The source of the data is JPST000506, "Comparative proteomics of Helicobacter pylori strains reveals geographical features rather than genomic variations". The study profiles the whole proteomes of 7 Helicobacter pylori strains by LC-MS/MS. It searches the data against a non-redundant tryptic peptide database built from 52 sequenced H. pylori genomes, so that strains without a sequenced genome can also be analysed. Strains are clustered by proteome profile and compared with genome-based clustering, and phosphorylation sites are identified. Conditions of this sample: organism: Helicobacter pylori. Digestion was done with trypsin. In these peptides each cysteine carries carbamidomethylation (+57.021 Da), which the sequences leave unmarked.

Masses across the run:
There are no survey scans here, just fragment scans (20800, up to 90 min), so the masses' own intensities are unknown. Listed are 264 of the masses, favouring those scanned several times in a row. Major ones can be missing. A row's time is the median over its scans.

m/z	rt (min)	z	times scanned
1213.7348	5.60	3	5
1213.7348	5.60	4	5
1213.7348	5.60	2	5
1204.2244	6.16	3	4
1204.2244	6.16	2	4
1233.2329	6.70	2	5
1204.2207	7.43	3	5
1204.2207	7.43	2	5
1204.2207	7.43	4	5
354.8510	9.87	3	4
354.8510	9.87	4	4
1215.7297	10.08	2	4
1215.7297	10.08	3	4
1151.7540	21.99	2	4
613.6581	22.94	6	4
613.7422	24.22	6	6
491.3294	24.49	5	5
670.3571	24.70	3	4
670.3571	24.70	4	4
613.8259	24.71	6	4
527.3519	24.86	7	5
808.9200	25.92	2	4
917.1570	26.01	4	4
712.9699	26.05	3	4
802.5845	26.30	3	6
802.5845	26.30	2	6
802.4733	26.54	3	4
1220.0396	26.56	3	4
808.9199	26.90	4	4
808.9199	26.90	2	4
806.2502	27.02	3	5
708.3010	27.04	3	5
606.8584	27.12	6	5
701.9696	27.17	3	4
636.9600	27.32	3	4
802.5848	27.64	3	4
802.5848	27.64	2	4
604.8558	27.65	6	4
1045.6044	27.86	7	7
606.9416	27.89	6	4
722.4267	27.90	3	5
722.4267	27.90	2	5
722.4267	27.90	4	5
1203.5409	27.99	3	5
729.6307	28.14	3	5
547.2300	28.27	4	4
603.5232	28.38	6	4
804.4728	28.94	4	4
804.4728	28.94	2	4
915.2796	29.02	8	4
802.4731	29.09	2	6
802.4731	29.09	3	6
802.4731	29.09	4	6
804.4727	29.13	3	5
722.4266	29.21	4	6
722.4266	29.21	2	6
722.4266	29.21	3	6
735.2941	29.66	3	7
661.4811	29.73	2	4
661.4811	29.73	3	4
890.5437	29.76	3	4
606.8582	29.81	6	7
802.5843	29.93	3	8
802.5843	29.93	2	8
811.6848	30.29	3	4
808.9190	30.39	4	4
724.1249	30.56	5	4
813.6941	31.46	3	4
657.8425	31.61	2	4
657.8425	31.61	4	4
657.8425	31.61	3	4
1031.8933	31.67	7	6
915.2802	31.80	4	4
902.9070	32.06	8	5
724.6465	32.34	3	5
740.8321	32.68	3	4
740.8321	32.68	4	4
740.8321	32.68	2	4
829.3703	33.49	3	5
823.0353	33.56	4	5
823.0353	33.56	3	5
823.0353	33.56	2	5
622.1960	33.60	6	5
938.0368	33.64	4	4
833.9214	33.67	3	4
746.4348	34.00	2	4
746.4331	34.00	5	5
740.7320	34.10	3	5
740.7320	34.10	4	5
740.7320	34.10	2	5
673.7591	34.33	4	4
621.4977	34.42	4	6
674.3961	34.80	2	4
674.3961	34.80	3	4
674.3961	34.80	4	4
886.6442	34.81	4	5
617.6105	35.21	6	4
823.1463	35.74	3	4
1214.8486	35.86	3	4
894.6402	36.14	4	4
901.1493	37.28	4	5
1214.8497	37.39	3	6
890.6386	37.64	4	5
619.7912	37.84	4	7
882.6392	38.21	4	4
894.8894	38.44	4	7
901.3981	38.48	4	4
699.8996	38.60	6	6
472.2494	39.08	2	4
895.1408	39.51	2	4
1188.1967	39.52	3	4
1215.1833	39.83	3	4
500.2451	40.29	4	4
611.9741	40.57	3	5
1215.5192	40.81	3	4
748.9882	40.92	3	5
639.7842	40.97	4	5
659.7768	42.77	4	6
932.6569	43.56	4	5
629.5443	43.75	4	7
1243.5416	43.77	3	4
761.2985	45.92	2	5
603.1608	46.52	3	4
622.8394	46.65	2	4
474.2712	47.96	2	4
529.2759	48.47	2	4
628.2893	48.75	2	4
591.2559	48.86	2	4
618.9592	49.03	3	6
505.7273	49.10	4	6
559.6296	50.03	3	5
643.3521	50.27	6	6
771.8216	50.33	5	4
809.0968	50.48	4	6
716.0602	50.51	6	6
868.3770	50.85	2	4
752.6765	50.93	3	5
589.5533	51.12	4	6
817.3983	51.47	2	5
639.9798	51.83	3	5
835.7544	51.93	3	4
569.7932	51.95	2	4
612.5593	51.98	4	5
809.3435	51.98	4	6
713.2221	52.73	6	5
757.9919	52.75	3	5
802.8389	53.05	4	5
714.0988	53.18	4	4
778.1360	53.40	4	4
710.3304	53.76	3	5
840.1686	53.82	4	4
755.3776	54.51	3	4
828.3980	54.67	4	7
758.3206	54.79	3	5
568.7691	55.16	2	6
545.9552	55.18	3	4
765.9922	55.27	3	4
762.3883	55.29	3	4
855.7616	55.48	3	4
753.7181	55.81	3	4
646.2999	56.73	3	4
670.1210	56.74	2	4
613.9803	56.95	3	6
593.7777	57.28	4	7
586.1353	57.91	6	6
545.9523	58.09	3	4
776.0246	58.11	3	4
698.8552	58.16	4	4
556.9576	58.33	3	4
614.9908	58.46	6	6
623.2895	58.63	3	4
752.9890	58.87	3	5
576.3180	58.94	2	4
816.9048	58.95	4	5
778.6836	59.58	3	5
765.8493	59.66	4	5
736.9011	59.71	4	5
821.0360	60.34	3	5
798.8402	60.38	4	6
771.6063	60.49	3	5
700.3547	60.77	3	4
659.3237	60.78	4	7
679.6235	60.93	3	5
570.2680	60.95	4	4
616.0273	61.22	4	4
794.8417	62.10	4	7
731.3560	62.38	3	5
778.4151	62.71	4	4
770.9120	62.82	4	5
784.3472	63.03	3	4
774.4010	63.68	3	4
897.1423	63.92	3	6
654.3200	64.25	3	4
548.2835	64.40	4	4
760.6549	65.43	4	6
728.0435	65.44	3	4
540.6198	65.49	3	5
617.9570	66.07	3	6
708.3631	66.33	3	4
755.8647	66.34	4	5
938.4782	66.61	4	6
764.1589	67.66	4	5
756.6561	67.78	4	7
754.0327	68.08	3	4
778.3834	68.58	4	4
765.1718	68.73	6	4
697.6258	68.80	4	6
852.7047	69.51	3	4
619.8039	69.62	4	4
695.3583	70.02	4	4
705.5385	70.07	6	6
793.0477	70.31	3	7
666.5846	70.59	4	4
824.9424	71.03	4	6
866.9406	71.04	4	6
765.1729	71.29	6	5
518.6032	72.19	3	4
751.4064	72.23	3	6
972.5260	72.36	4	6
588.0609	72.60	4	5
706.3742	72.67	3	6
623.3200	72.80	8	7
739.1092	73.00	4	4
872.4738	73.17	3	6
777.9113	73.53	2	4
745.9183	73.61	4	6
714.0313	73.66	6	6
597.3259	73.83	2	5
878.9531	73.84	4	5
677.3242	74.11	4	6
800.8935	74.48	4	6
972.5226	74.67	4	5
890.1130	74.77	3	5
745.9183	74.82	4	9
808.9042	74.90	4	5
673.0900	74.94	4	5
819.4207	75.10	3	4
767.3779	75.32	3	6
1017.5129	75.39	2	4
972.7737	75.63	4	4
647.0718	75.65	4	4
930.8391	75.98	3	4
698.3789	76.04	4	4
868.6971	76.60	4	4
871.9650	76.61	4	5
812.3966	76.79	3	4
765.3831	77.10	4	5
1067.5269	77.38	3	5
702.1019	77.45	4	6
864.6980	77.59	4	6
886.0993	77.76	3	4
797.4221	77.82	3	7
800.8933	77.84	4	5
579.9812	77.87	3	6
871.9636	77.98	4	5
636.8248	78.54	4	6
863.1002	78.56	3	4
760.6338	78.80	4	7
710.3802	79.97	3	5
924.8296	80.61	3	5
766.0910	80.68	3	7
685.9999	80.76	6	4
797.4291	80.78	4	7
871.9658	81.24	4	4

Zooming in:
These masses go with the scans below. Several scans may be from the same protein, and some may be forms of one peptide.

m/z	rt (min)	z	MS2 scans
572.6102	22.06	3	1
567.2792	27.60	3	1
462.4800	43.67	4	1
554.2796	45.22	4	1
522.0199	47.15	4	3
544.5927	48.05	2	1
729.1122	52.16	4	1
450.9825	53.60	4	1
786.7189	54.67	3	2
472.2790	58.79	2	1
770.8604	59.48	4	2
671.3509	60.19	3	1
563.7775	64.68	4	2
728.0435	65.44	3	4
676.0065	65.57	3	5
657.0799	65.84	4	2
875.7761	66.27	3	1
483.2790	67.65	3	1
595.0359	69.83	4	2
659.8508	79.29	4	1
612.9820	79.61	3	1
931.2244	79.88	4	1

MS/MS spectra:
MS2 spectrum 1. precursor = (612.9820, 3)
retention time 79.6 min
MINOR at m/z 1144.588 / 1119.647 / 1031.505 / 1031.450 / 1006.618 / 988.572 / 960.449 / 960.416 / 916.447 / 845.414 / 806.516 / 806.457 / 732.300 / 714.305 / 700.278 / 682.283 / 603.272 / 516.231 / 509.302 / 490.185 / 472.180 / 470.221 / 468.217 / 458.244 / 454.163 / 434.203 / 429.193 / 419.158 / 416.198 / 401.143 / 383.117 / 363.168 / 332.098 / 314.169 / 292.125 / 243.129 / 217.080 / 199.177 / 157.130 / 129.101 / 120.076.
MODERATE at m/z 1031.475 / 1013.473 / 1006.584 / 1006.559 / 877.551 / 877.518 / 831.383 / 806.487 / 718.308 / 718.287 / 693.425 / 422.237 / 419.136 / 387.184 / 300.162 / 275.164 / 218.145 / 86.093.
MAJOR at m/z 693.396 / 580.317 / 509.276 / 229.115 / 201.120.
Top hit: DLASTDDIEALIASFGAK
Assignment confidence: secure, 99%
Peak assignments: 129.101 [y1-H2O] | 201.120 [a2] | 229.115 [b2] | 363.168 [internal ASFG] | 387.184 [b4] | 422.237 [y4] | 470.221 [b5-H2O] | 509.276 [y5] | 580.317 [y6] | 603.272 [b6] | 693.396 [y7] | 700.278 [b7-H2O] | 718.287 [b7] | 806.487 [y8] | 831.383 [b8] | 877.518 [y9] | 960.416 [b9] | 1006.559 [y10] | 1031.450 [b10] | 1119.647 [y11]

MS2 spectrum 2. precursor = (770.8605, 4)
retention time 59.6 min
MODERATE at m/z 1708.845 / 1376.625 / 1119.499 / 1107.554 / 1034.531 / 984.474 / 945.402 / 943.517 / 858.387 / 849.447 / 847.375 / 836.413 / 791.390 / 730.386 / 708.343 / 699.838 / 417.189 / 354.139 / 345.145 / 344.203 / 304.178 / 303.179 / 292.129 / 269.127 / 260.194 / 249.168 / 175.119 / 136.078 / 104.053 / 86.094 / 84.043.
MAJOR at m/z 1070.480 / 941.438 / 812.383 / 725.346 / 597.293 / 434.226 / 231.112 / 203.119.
Top hit: MVLYQITEQNFNHSFSAEESQYMQR
Assignment confidence: probable, 90%
Peak assignments: 84.043 [E-H2O immonium] | 86.094 [L/I immonium] | 104.053 [M immonium] | 136.078 [Y immonium] | 175.119 [y1] | 203.119 [a2] | 231.112 [b2] | 292.129 [internal YQ] | 303.179 [y2] | 344.203 [b3] | 345.145 [internal ESQ] | 417.189 [y3-NH3] | 434.226 [y3] | 597.293 [y4] | 725.346 [y5] | 730.386 [b6-H2O] | 812.383 [y6] | 849.447 [b7] | 941.438 [y7] | 1070.480 [b18++]

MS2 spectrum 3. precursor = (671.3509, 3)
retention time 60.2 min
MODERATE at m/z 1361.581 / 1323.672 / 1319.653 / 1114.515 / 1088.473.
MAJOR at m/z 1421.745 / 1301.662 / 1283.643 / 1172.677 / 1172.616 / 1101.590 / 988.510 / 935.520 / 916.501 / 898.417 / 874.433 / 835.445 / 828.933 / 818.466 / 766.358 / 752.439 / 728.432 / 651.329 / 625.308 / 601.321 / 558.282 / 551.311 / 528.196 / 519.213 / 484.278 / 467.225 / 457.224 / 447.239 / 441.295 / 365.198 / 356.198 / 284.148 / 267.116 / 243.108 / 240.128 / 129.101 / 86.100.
Top hit: NQIGANIEALNNALEHYK
Assignment confidence: probable, 90%
Peak assignments: 86.100 [L/I immonium] | 243.108 [b2] | 356.198 [b3] | 447.239 [y3] | 467.225 [b5-NH3] | 558.282 [y4-H2O] | 651.329 [y11++] | 828.933 [y15++] | 874.433 [y7] | 988.510 [y8] | 1101.590 [y9] | 1172.616 [y10] | 1283.643 [y11-H2O] | 1301.662 [y11] | 1323.672 [b13]

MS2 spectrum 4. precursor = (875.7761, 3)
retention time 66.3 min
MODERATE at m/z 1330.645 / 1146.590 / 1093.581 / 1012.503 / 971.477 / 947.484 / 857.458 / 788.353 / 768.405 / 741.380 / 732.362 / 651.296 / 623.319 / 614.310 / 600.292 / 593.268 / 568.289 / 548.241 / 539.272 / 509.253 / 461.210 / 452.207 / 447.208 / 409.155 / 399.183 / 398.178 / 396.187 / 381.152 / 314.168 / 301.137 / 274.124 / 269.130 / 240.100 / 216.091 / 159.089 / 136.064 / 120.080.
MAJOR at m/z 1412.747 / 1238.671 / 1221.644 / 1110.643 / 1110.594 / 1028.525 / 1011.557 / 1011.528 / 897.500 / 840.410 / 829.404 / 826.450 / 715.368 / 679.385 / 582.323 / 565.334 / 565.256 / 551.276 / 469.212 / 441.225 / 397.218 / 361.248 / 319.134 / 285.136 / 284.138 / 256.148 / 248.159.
Top hit: ANPWLGNFAAGNSSQVNAFNGFITK
Assignment confidence: probable, 90%
Peak assignments: 120.080 [F immonium] | 159.089 [W immonium] | 248.159 [y2] | 361.248 [y3] | 441.225 [a4] | 469.212 [b4] | 565.334 [y5] | 568.289 [internal PWLGN] | 679.385 [y6] | 826.450 [y7] | 897.500 [y8] | 971.477 [b9] | 1011.528 [y9] | 1093.581 [y10-NH3] | 1110.594 [y10] | 1221.644 [y11-NH3] | 1238.671 [y11]

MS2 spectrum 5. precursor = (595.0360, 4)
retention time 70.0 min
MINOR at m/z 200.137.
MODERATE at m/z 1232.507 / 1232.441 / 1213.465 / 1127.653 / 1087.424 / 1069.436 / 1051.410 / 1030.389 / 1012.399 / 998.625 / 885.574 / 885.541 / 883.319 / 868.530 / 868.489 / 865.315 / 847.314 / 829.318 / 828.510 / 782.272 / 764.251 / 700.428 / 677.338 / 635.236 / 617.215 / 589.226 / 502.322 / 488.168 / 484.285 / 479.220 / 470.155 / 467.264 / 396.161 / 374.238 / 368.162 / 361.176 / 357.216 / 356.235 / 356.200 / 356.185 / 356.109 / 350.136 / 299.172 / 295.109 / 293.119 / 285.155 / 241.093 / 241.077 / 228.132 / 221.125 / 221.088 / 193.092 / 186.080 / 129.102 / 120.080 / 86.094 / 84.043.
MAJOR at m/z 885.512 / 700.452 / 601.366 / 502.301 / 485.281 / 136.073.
Top hit: EEDGGFM[Oxidation]TFGYELGQVVQQVK
Assignment confidence: secure, 99%
Peak assignments: 86.094 [L/I immonium] | 120.080 [F immonium] | 129.102 [y1-H2O] | 285.155 [internal GQV] | 299.172 [internal LGQ] | 350.136 [internal GYE] | 356.109 [b3-H2O] | 357.216 [y3-NH3] | 368.162 [internal FGY] | 374.238 [y3] | 396.161 [internal FM[Oxidation]T] | 470.155 [b5-H2O] | 485.281 [y4-NH3] | 488.168 [b5] | 502.301 [y4] | 601.366 [y5] | 617.215 [b6-H2O] | 635.236 [b6] | 700.428 [y6] | 764.251 [b7-H2O] | 782.272 [b7] | 828.510 [y7] | 865.315 [b8-H2O] | 868.489 [y8-NH3] | 883.319 [b8] | 885.512 [y8] | 998.625 [y9] | 1030.389 [b9] | 1087.424 [b10] | 1127.653 [y10] | 1232.441 [b11-H2O]

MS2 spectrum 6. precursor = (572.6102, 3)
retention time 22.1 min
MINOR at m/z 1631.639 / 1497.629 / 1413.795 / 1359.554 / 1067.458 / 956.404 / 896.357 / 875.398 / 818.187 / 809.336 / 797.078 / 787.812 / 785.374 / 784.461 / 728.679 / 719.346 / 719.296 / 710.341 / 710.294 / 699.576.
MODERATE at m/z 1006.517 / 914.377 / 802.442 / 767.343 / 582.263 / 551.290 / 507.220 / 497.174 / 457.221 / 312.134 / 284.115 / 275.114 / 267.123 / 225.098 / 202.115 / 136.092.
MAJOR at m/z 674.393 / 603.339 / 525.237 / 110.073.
Top hit: SHSAAAQGGM[Oxidation]QASLANAK
Assignment confidence: secure, 98%
Peak assignments: 110.073 [H immonium] | 202.115 [y4++] | 225.098 [b2] | 312.134 [b3] | 525.237 [b6] | 603.339 [y6] | 674.393 [y7] | 767.343 [b9] | 802.442 [y8] | 896.357 [b10-H2O] | 914.377 [b10] | 1006.517 [y10]

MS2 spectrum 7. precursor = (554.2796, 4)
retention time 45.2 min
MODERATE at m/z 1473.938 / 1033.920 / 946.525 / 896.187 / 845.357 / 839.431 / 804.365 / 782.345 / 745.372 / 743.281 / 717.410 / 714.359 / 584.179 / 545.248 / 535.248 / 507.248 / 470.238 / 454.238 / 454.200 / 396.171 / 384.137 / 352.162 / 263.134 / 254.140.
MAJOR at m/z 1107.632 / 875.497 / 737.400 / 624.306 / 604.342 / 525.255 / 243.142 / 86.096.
Top hit: HTTNAVICDGAGAASALETGVAK
Assignment confidence: probable, 90%
Peak assignments: 86.096 [L/I immonium] | 454.200 [b4] | 525.255 [b5] | 535.248 [b10++] | 604.342 [y6] | 624.306 [b6] | 717.410 [y7] | 737.400 [b7] | 875.497 [y9] | 946.525 [y10]

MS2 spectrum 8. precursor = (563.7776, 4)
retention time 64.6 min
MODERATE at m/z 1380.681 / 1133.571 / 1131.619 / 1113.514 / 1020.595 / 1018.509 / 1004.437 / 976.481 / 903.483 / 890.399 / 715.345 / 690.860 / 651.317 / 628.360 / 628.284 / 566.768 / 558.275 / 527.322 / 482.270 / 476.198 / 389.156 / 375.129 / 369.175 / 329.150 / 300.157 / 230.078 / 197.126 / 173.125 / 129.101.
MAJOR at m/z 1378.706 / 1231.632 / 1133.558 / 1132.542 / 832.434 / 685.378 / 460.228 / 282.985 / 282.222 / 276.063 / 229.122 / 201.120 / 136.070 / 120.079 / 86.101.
Top hit: DLASLCDVFVNDAFGTSHRK
Assignment confidence: secure, 99%
Peak assignments: 120.079 [F immonium] | 201.120 [a2] | 229.122 [b2] | 230.078 [internal ND] | 300.157 [b3] | 329.150 [internal VND] | 369.175 [b4-H2O] | 460.228 [y12+++] | 482.270 [b5-H2O] | 558.275 [y10-NH3++] | 566.768 [y10++] | 628.360 [y5] | 685.378 [y6] | 832.434 [y7] | 903.483 [y8] | 1018.509 [y9] | 1132.542 [y10] | 1231.632 [y11] | 1378.706 [y12]

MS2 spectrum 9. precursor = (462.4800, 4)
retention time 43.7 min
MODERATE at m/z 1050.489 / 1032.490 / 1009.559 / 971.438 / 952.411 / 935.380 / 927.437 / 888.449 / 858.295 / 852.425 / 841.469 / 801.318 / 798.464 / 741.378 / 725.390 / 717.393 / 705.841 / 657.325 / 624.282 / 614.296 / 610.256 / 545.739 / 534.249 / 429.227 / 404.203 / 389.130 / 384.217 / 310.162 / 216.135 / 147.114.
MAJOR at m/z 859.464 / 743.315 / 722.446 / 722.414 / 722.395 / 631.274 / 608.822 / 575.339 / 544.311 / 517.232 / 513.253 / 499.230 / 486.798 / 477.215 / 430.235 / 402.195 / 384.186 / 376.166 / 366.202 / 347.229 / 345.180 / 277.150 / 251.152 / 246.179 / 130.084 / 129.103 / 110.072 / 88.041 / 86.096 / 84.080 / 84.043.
Top hit: KSEGDNEDLHFLDTVK
Assignment confidence: secure, 99%
Peak assignments: 84.080 [K-NH3 immonium] | 86.096 [L/I immonium] | 110.072 [H immonium] | 129.103 [y1-H2O] | 147.114 [y1] | 216.135 [b2] | 246.179 [y2] | 251.152 [internal LH] | 345.180 [b3] | 347.229 [y3] | 384.186 [b4-H2O] | 389.130 [internal SEGD] | 402.195 [b4] | 430.235 [y7++] | 517.232 [b5] | 575.339 [y5] | 608.822 [y10++] | 631.274 [b6] | 657.325 [y11-NH3++] | 722.414 [y6] | 841.469 [y7-H2O] | 858.295 [b8-NH3] | 859.464 [y7]

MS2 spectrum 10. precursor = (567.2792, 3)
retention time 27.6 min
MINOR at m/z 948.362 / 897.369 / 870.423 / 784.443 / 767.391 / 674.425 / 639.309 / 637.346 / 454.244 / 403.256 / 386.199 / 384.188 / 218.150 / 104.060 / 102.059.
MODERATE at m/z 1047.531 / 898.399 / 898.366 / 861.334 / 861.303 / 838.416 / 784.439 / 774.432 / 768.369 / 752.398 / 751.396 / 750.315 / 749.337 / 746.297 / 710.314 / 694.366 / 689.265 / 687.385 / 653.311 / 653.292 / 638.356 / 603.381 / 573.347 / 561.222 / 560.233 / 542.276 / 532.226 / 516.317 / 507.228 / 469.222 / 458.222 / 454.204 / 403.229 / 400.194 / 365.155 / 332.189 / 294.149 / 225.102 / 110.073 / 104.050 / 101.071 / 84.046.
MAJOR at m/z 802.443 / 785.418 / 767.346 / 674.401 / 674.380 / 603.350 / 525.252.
Against scan 6, the neutral mass is about 15.99 Da lighter. The peaks in common include scan 6's b2, b9, y6, y7 and y8. Shifted by that mass: that scan's b10 to 898.399.
Top hit: SHSAAAQGGMQASLANAK
Assignment confidence: secure, 99%
Peak assignments: 84.046 [Q-NH3 immonium] | 101.071 [Q immonium] | 104.050 [M immonium] | 110.073 [H immonium] | 218.150 [y2] | 225.102 [b2] | 332.189 [y3] | 365.155 [b4-H2O] | 386.199 [y4-NH3] | 403.229 [y4] | 454.204 [b5] | 507.228 [b6-H2O] | 516.317 [y5] | 603.350 [y6] | 653.292 [b7] | 674.380 [y7] | 710.314 [b8] | 749.337 [b9-H2O] | 750.315 [b9-NH3] | 767.346 [b9] | 768.369 [b17-H2O++] | 784.439 [y8-H2O] | 785.418 [y8-NH3] | 802.443 [y8] | 898.399 [b10] | 1047.531 [y11]

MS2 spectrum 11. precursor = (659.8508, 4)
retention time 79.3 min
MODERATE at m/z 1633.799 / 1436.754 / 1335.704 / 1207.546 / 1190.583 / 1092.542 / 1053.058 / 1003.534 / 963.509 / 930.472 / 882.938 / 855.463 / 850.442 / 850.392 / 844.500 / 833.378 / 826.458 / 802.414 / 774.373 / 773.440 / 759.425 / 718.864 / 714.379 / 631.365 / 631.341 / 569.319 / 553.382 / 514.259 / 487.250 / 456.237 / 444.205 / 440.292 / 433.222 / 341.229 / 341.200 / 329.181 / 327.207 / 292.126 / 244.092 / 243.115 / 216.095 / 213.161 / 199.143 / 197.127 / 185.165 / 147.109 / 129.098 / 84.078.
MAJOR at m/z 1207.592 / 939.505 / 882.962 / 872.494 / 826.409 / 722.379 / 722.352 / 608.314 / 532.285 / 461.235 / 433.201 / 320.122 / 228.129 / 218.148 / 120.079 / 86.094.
Top hit: DGFIVVQLISQTKDELQNFNEAK
Assignment confidence: secure, 99%
Peak assignments: 86.094 [L/I immonium] | 120.079 [F immonium] | 185.165 [internal IV-CO] | 199.143 [internal VV] | 213.161 [internal IV] | 218.148 [y2] | 244.092 [internal NE] | 292.126 [a3] | 320.122 [b3] | 329.181 [y3-H2O] | 433.201 [b4] | 444.205 [y4-NH3] | 461.235 [y4] | 514.259 [b5-H2O] | 532.285 [b5] | 608.314 [y5] | 631.341 [b6] | 718.864 [y12++] | 722.352 [y6] | 774.373 [y13-NH3++] | 826.409 [y14++] | 833.378 [y7-NH3] | 844.500 [a8] | 850.392 [y7] | 855.463 [b8-NH3] | 872.494 [b8] | 882.938 [y15++] | 930.472 [y16-H2O++] | 1053.058 [y18++] | 1092.542 [y9] | 1207.546 [y10] | 1633.799 [y14-H2O]

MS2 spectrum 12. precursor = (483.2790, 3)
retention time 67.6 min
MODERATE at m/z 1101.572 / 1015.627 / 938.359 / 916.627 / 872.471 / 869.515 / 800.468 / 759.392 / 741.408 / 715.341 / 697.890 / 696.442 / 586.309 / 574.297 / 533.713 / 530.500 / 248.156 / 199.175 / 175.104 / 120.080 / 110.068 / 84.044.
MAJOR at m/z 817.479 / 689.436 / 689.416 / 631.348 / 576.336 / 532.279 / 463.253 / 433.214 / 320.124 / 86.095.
Against scan 11, the neutral mass is about 1188.56 Da lighter. The peaks in common include scan 11's b3, b5 and b6.
Top hit: DGFIVVQLISQTK
Assignment confidence: secure, 99%
Peak assignments: 84.044 [Q-NH3 immonium] | 86.095 [L/I immonium] | 120.080 [F immonium] | 248.156 [y2] | 320.124 [b3] | 433.214 [b4] | 463.253 [y4] | 532.279 [b5] | 576.336 [y5] | 631.348 [b6] | 689.416 [y6] | 741.408 [b7-H2O] | 759.392 [b7] | 817.479 [y7] | 872.471 [b8] | 1015.627 [y9]

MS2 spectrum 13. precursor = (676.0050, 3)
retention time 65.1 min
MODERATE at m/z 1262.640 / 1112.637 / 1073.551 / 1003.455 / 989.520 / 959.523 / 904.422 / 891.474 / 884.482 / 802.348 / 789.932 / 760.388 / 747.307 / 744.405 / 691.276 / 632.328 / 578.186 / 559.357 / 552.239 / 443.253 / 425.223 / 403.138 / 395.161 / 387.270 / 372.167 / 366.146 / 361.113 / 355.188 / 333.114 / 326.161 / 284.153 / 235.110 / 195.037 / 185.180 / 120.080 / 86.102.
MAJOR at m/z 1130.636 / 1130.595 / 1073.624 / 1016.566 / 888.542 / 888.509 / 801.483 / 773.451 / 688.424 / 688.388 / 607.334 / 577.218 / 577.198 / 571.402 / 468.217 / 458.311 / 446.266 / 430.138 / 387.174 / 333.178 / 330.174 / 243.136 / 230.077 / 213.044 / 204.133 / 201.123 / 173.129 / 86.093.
Top hit: DNMSFISTGGGASLELLEGK
Assignment confidence: secure, 99%
Peak assignments: 120.080 [F immonium] | 173.129 [internal IS-CO] | 201.123 [internal IS] | 204.133 [y2] | 230.077 [b2] | 235.110 [internal SF] | 243.136 [internal LE] | 333.178 [y3] | 361.113 [b3] | 366.146 [internal MSF] | 430.138 [b4-H2O] | 443.253 [internal SLEL] | 446.266 [y4] | 577.198 [b5-H2O] | 578.186 [b5-NH3] | 607.334 [y13-H2O++] | 688.388 [y6] | 691.276 [b6-NH3] | 789.932 [y16++] | 801.483 [y7] | 888.509 [y8] | 959.523 [y9] | 1016.566 [y10] | 1130.595 [y12]

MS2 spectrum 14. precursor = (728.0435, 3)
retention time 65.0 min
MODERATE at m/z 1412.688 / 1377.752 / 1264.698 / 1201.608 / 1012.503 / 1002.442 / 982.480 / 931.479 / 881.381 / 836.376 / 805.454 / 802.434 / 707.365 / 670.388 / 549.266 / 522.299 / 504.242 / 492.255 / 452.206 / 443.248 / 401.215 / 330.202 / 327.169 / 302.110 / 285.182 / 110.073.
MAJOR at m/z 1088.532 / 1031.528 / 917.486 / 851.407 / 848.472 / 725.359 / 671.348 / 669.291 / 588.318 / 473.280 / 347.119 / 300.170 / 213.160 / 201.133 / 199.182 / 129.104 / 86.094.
Top hit: IANTYAFSLIGGGDTIDAINR
Assignment confidence: probable, 90%
Peak assignments: 86.094 [L/I immonium] | 473.280 [y4] | 588.318 [y5] | 802.434 [y7] | 851.407 [b8-NH3] | 917.486 [y8] | 1031.528 [y10] | 1088.532 [y11] | 1201.608 [y12]

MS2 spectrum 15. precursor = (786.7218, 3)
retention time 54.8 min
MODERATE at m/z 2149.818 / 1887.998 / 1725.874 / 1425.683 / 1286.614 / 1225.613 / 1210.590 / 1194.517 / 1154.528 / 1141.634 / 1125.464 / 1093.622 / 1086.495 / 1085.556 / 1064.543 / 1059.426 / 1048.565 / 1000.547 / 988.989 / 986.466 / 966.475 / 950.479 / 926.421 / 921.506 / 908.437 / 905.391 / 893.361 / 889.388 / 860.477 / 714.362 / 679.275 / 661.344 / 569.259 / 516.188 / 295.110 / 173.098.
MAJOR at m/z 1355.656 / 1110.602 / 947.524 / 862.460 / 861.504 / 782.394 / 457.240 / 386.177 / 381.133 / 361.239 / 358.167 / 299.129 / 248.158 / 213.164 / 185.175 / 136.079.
Top hit: VLEDISFEAEDYSGQNVTITK
Assignment confidence: probable, 90%
Peak assignments: 213.164 [b2] | 248.158 [y2] | 361.239 [y3] | 860.477 [y8] | 947.524 [y9] | 986.466 [b9-H2O] | 1225.613 [y11] | 1425.683 [y13]

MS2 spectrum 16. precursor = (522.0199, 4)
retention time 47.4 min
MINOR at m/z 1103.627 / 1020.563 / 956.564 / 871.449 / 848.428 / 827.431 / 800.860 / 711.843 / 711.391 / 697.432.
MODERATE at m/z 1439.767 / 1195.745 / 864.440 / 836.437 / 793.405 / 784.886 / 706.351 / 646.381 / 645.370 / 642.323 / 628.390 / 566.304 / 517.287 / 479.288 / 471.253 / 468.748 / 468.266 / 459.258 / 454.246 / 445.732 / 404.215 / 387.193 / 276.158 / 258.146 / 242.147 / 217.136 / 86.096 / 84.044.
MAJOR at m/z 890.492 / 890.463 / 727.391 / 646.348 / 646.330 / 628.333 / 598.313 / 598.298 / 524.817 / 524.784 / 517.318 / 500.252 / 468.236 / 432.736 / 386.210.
Top hit: DRVEVQHALM[Oxidation]PFELQEK
Assignment confidence: secure, 99%
Peak assignments: 84.044 [E-H2O immonium] | 86.096 [L/I immonium] | 258.146 [y2-H2O] | 276.158 [y2] | 386.210 [y3-H2O] | 387.193 [y3-NH3] | 404.215 [y3] | 445.732 [y7++] | 468.236 [b8++] | 500.252 [b4] | 524.784 [b9++] | 598.298 [b10++] | 628.333 [y5-H2O] | 646.348 [y5] | 711.843 [b12-NH3++] | 784.886 [b13++] | 793.405 [y6] | 836.437 [a7] | 864.440 [b7] | 890.463 [y7]

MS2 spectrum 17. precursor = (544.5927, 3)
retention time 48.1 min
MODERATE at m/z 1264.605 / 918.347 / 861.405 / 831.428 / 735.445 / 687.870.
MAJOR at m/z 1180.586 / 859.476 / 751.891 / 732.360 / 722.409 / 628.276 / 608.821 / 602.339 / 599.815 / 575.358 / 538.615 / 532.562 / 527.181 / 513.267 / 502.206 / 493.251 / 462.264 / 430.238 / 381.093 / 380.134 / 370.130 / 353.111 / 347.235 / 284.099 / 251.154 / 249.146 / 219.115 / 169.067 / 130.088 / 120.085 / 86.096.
Against scan 9, the neutral mass is about 215.13 Da lighter. Recurring here: scan 9's y3, y6, y7, y7++ and y10++.
Top hit: EGDNEDLHFLDTVK
Assignment confidence: probable, 90%
Peak assignments: 86.096 [L/I immonium] | 130.088 [y1-NH3] | 347.235 [y3] | 430.238 [y7++] | 462.264 [y4] | 527.181 [b5-H2O] | 575.358 [y5] | 599.815 [y10-H2O++] | 608.821 [y10++] | 722.409 [y6] | 859.476 [y7]

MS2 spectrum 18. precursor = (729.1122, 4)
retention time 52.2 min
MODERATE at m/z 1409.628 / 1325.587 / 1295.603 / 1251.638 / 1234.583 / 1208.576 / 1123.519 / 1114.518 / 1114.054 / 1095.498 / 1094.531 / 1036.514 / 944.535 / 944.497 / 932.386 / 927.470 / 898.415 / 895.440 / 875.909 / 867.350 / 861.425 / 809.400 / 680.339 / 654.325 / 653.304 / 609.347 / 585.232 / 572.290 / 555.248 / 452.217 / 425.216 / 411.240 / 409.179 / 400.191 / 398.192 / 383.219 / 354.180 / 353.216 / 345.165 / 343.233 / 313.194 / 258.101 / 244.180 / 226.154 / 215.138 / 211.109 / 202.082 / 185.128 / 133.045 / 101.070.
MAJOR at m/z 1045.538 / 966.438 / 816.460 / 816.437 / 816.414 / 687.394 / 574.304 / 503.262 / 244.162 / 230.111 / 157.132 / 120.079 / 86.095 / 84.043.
Top hit: AIQNSIEVTNHVENGDFTQEIACVPK
Assignment confidence: probable, 90%
Peak assignments: 86.095 [L/I immonium] | 101.070 [Q immonium] | 120.079 [F immonium] | 133.045 [C(cam) immonium] | 157.132 [a2] | 185.128 [b2] | 226.154 [y2-H2O] | 244.162 [y2] | 343.233 [y3] | 503.262 [y4] | 574.304 [y5] | 609.347 [b6-H2O] | 653.304 [y17+++] | 654.325 [y11++] | 687.394 [y6] | 816.437 [y7] | 861.425 [b16++] | 927.470 [y8-NH3] | 944.497 [y8] | 1045.538 [y9]

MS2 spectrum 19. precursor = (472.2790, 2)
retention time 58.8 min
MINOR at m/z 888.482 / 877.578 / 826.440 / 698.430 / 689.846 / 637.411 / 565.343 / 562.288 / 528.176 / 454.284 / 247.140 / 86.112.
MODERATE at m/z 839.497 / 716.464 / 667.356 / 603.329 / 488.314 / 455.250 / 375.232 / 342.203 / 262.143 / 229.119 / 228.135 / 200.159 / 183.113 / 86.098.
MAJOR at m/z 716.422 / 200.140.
Top hit: NILDLIDK
Assignment confidence: secure, 99%
Peak assignments: 86.098 [L/I immonium] | 200.140 [a2] | 228.135 [b2] | 229.119 [internal LD] | 262.143 [y2] | 342.203 [internal ILD] | 488.314 [y4] | 603.329 [y5] | 716.422 [y6]

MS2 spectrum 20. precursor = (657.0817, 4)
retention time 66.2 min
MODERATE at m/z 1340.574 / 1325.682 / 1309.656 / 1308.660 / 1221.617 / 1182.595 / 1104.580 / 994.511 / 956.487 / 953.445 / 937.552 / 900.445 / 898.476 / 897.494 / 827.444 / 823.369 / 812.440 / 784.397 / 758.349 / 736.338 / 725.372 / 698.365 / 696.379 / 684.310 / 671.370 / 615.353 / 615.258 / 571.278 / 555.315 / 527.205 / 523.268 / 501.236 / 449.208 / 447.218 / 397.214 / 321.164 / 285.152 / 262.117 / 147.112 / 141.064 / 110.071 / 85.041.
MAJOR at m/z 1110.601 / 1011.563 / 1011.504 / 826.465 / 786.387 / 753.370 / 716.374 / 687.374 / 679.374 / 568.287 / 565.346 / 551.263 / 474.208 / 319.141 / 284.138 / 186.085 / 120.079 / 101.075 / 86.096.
Same neutral mass as scan 4, in a different charge state and at about the same time. Recurring here: that scan's y6, y8 and y10.
Top hit: ANPWLGNFAAGNSSQVNAFNGFITK
Assignment confidence: probable, 90%
Peak assignments: 86.096 [L/I immonium] | 120.079 [F immonium] | 147.112 [y1] | 186.085 [b2] | 319.141 [internal GNF] | 568.287 [internal PWLGN] | 679.374 [y6] | 725.372 [a7] | 736.338 [b7-NH3] | 753.370 [b7] | 897.494 [y8] | 900.445 [b8] | 953.445 [b9-H2O] | 994.511 [y9-NH3] | 1110.601 [y10] | 1221.617 [y11-NH3] | 1308.660 [y12-NH3] | 1325.682 [y12]

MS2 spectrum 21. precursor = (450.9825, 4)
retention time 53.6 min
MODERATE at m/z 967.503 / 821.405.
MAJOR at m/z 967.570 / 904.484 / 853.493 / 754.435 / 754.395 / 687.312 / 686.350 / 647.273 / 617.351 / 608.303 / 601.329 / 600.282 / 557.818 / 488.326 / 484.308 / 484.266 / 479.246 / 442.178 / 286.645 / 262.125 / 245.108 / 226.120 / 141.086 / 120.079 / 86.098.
Top hit: GEHLYSFNVHELLDK
Assignment confidence: probable, 90%
Peak assignments: 86.098 [L/I immonium] | 120.079 [F immonium] | 484.266 [y8++] | 600.282 [b5] | 617.351 [y5] | 687.312 [b6] | 754.395 [y6] | 853.493 [y7] | 967.503 [y8]

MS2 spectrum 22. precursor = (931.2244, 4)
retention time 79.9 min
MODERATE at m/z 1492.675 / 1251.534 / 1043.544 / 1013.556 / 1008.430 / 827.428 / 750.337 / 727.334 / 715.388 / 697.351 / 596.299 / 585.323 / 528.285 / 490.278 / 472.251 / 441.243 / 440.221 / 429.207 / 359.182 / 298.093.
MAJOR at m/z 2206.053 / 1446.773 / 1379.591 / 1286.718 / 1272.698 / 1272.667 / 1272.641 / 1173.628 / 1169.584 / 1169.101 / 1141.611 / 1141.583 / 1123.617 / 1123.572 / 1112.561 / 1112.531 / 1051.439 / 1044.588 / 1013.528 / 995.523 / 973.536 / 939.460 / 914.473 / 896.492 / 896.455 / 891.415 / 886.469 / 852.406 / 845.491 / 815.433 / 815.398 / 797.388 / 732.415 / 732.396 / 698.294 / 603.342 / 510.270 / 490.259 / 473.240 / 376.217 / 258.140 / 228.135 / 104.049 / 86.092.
Top hit: LGGNSVSEAVVAGMIIGDYFASHCLEAQIEINTQK
Assignment confidence: secure, 99%
Peak assignments: 228.135 [b3] | 258.140 [y2-NH3] | 376.217 [y3] | 429.207 [b5] | 472.251 [y4-H2O] | 473.240 [y4-NH3] | 490.259 [y4] | 510.270 [b6-H2O] | 528.285 [b6] | 603.342 [y5] | 727.334 [b8-NH3] | 732.396 [y6] | 797.388 [b9-H2O] | 815.398 [b9] | 845.491 [y7] | 886.469 [a10] | 896.455 [b10-H2O] | 914.473 [b10] | 973.536 [y8] | 995.523 [b11-H2O] | 1013.528 [b11] | 1044.588 [y9] | 1112.531 [y19++] | 1123.572 [b13-H2O] | 1141.583 [b13] | 1173.628 [y10] | 1272.641 [b14] | 1286.718 [y11] | 2206.053 [y19-H2O]

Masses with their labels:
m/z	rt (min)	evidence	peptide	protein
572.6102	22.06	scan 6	SHSAAAQGGM[Oxidation]QASLANAK	frdA
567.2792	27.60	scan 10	SHSAAAQGGMQASLANAK	frdA
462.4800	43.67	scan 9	KSEGDNEDLHFLDTVK	frdA
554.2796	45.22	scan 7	HTTNAVICDGAGAASALETGVAK	frdA
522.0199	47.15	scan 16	DRVEVQHALM[Oxidation]PFELQEK	a variant or close relative of frdA
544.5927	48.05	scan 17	EGDNEDLHFLDTVK	frdA
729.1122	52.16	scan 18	AIQNSIEVTNHVENGDFTQEIACVPK	Methyl-accepting chemotaxis protein (TlpA) (A0A6F8EBP9)
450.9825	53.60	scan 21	GEHLYSFNVHELLDK	a variant or close relative of frdA
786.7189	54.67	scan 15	VLEDISFEAEDYSGQNVTITK	hslU
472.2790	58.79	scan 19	NILDLIDK	pgk
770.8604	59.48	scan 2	MVLYQITEQNFNHSFSAEESQYMQR	Peptidylprolyl isomerase (A0ABD7CCM7)
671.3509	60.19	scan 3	NQIGANIEALNNALEHYK	Methyl-accepting chemotaxis protein (TlpA) (A0A6F8EBP9)
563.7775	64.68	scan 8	DLASLCDVFVNDAFGTSHRK	pgk
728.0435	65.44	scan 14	IANTYAFSLIGGGDTIDAINR	pgk
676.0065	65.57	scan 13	DNMSFISTGGGASLELLEGK	pgk
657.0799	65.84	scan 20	ANPWLGNFAAGNSSQVNAFNGFITK	Outer membrane protein (A0A3N5CY94)
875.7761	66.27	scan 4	ANPWLGNFAAGNSSQVNAFNGFITK	Outer membrane protein (A0A3N5CY94)
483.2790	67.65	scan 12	DGFIVVQLISQTK	a variant or close relative of Peptidylprolyl isomerase (A0ABD7CCM7)
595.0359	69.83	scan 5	EEDGGFM[Oxidation]TFGYELGQVVQQVK	Outer membrane protein (A0A3N5CY94)
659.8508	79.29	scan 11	DGFIVVQLISQTKDELQNFNEAK	a variant or close relative of Peptidylprolyl isomerase (A0ABD7CCM7)
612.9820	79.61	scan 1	DLASTDDIEALIASFGAK	a variant or close relative of cheZ
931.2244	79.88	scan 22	LGGNSVSEAVVAGMIIGDYFASHCLEAQIEINTQK	frdA

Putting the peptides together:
- Scans 2, 11 and 12: 3 peptides of Peptidylprolyl isomerase (HGK51_04765, A0ABD7CCM7) or of its close relatives.
- Scans 3 and 18: 2 peptides of Methyl-accepting chemotaxis protein (TlpA) (A0A6F8EBP9). These scans cover residues 326-351 and 371-388 of its 612 residues.
- Scans 4, 5 and 20: 2 peptides of Outer membrane protein (EGW01_05820, A0A3N5CY94). These scans cover residues 42-62 and 345-369 of its 529 residues.
- Scans 6, 7, 9, 10, 16, 17, 21 and 22: 7 peptides of Fumarate reductase flavoprotein subunit (frdA, O06913) or of its close relatives.
- Scans 8, 13, 14 and 19: 4 peptides of Phosphoglycerate kinase (pgk, Q9ZJP1). These scans cover residues 140-159, 215-222, 346-366 and 371-390 of its 402 residues.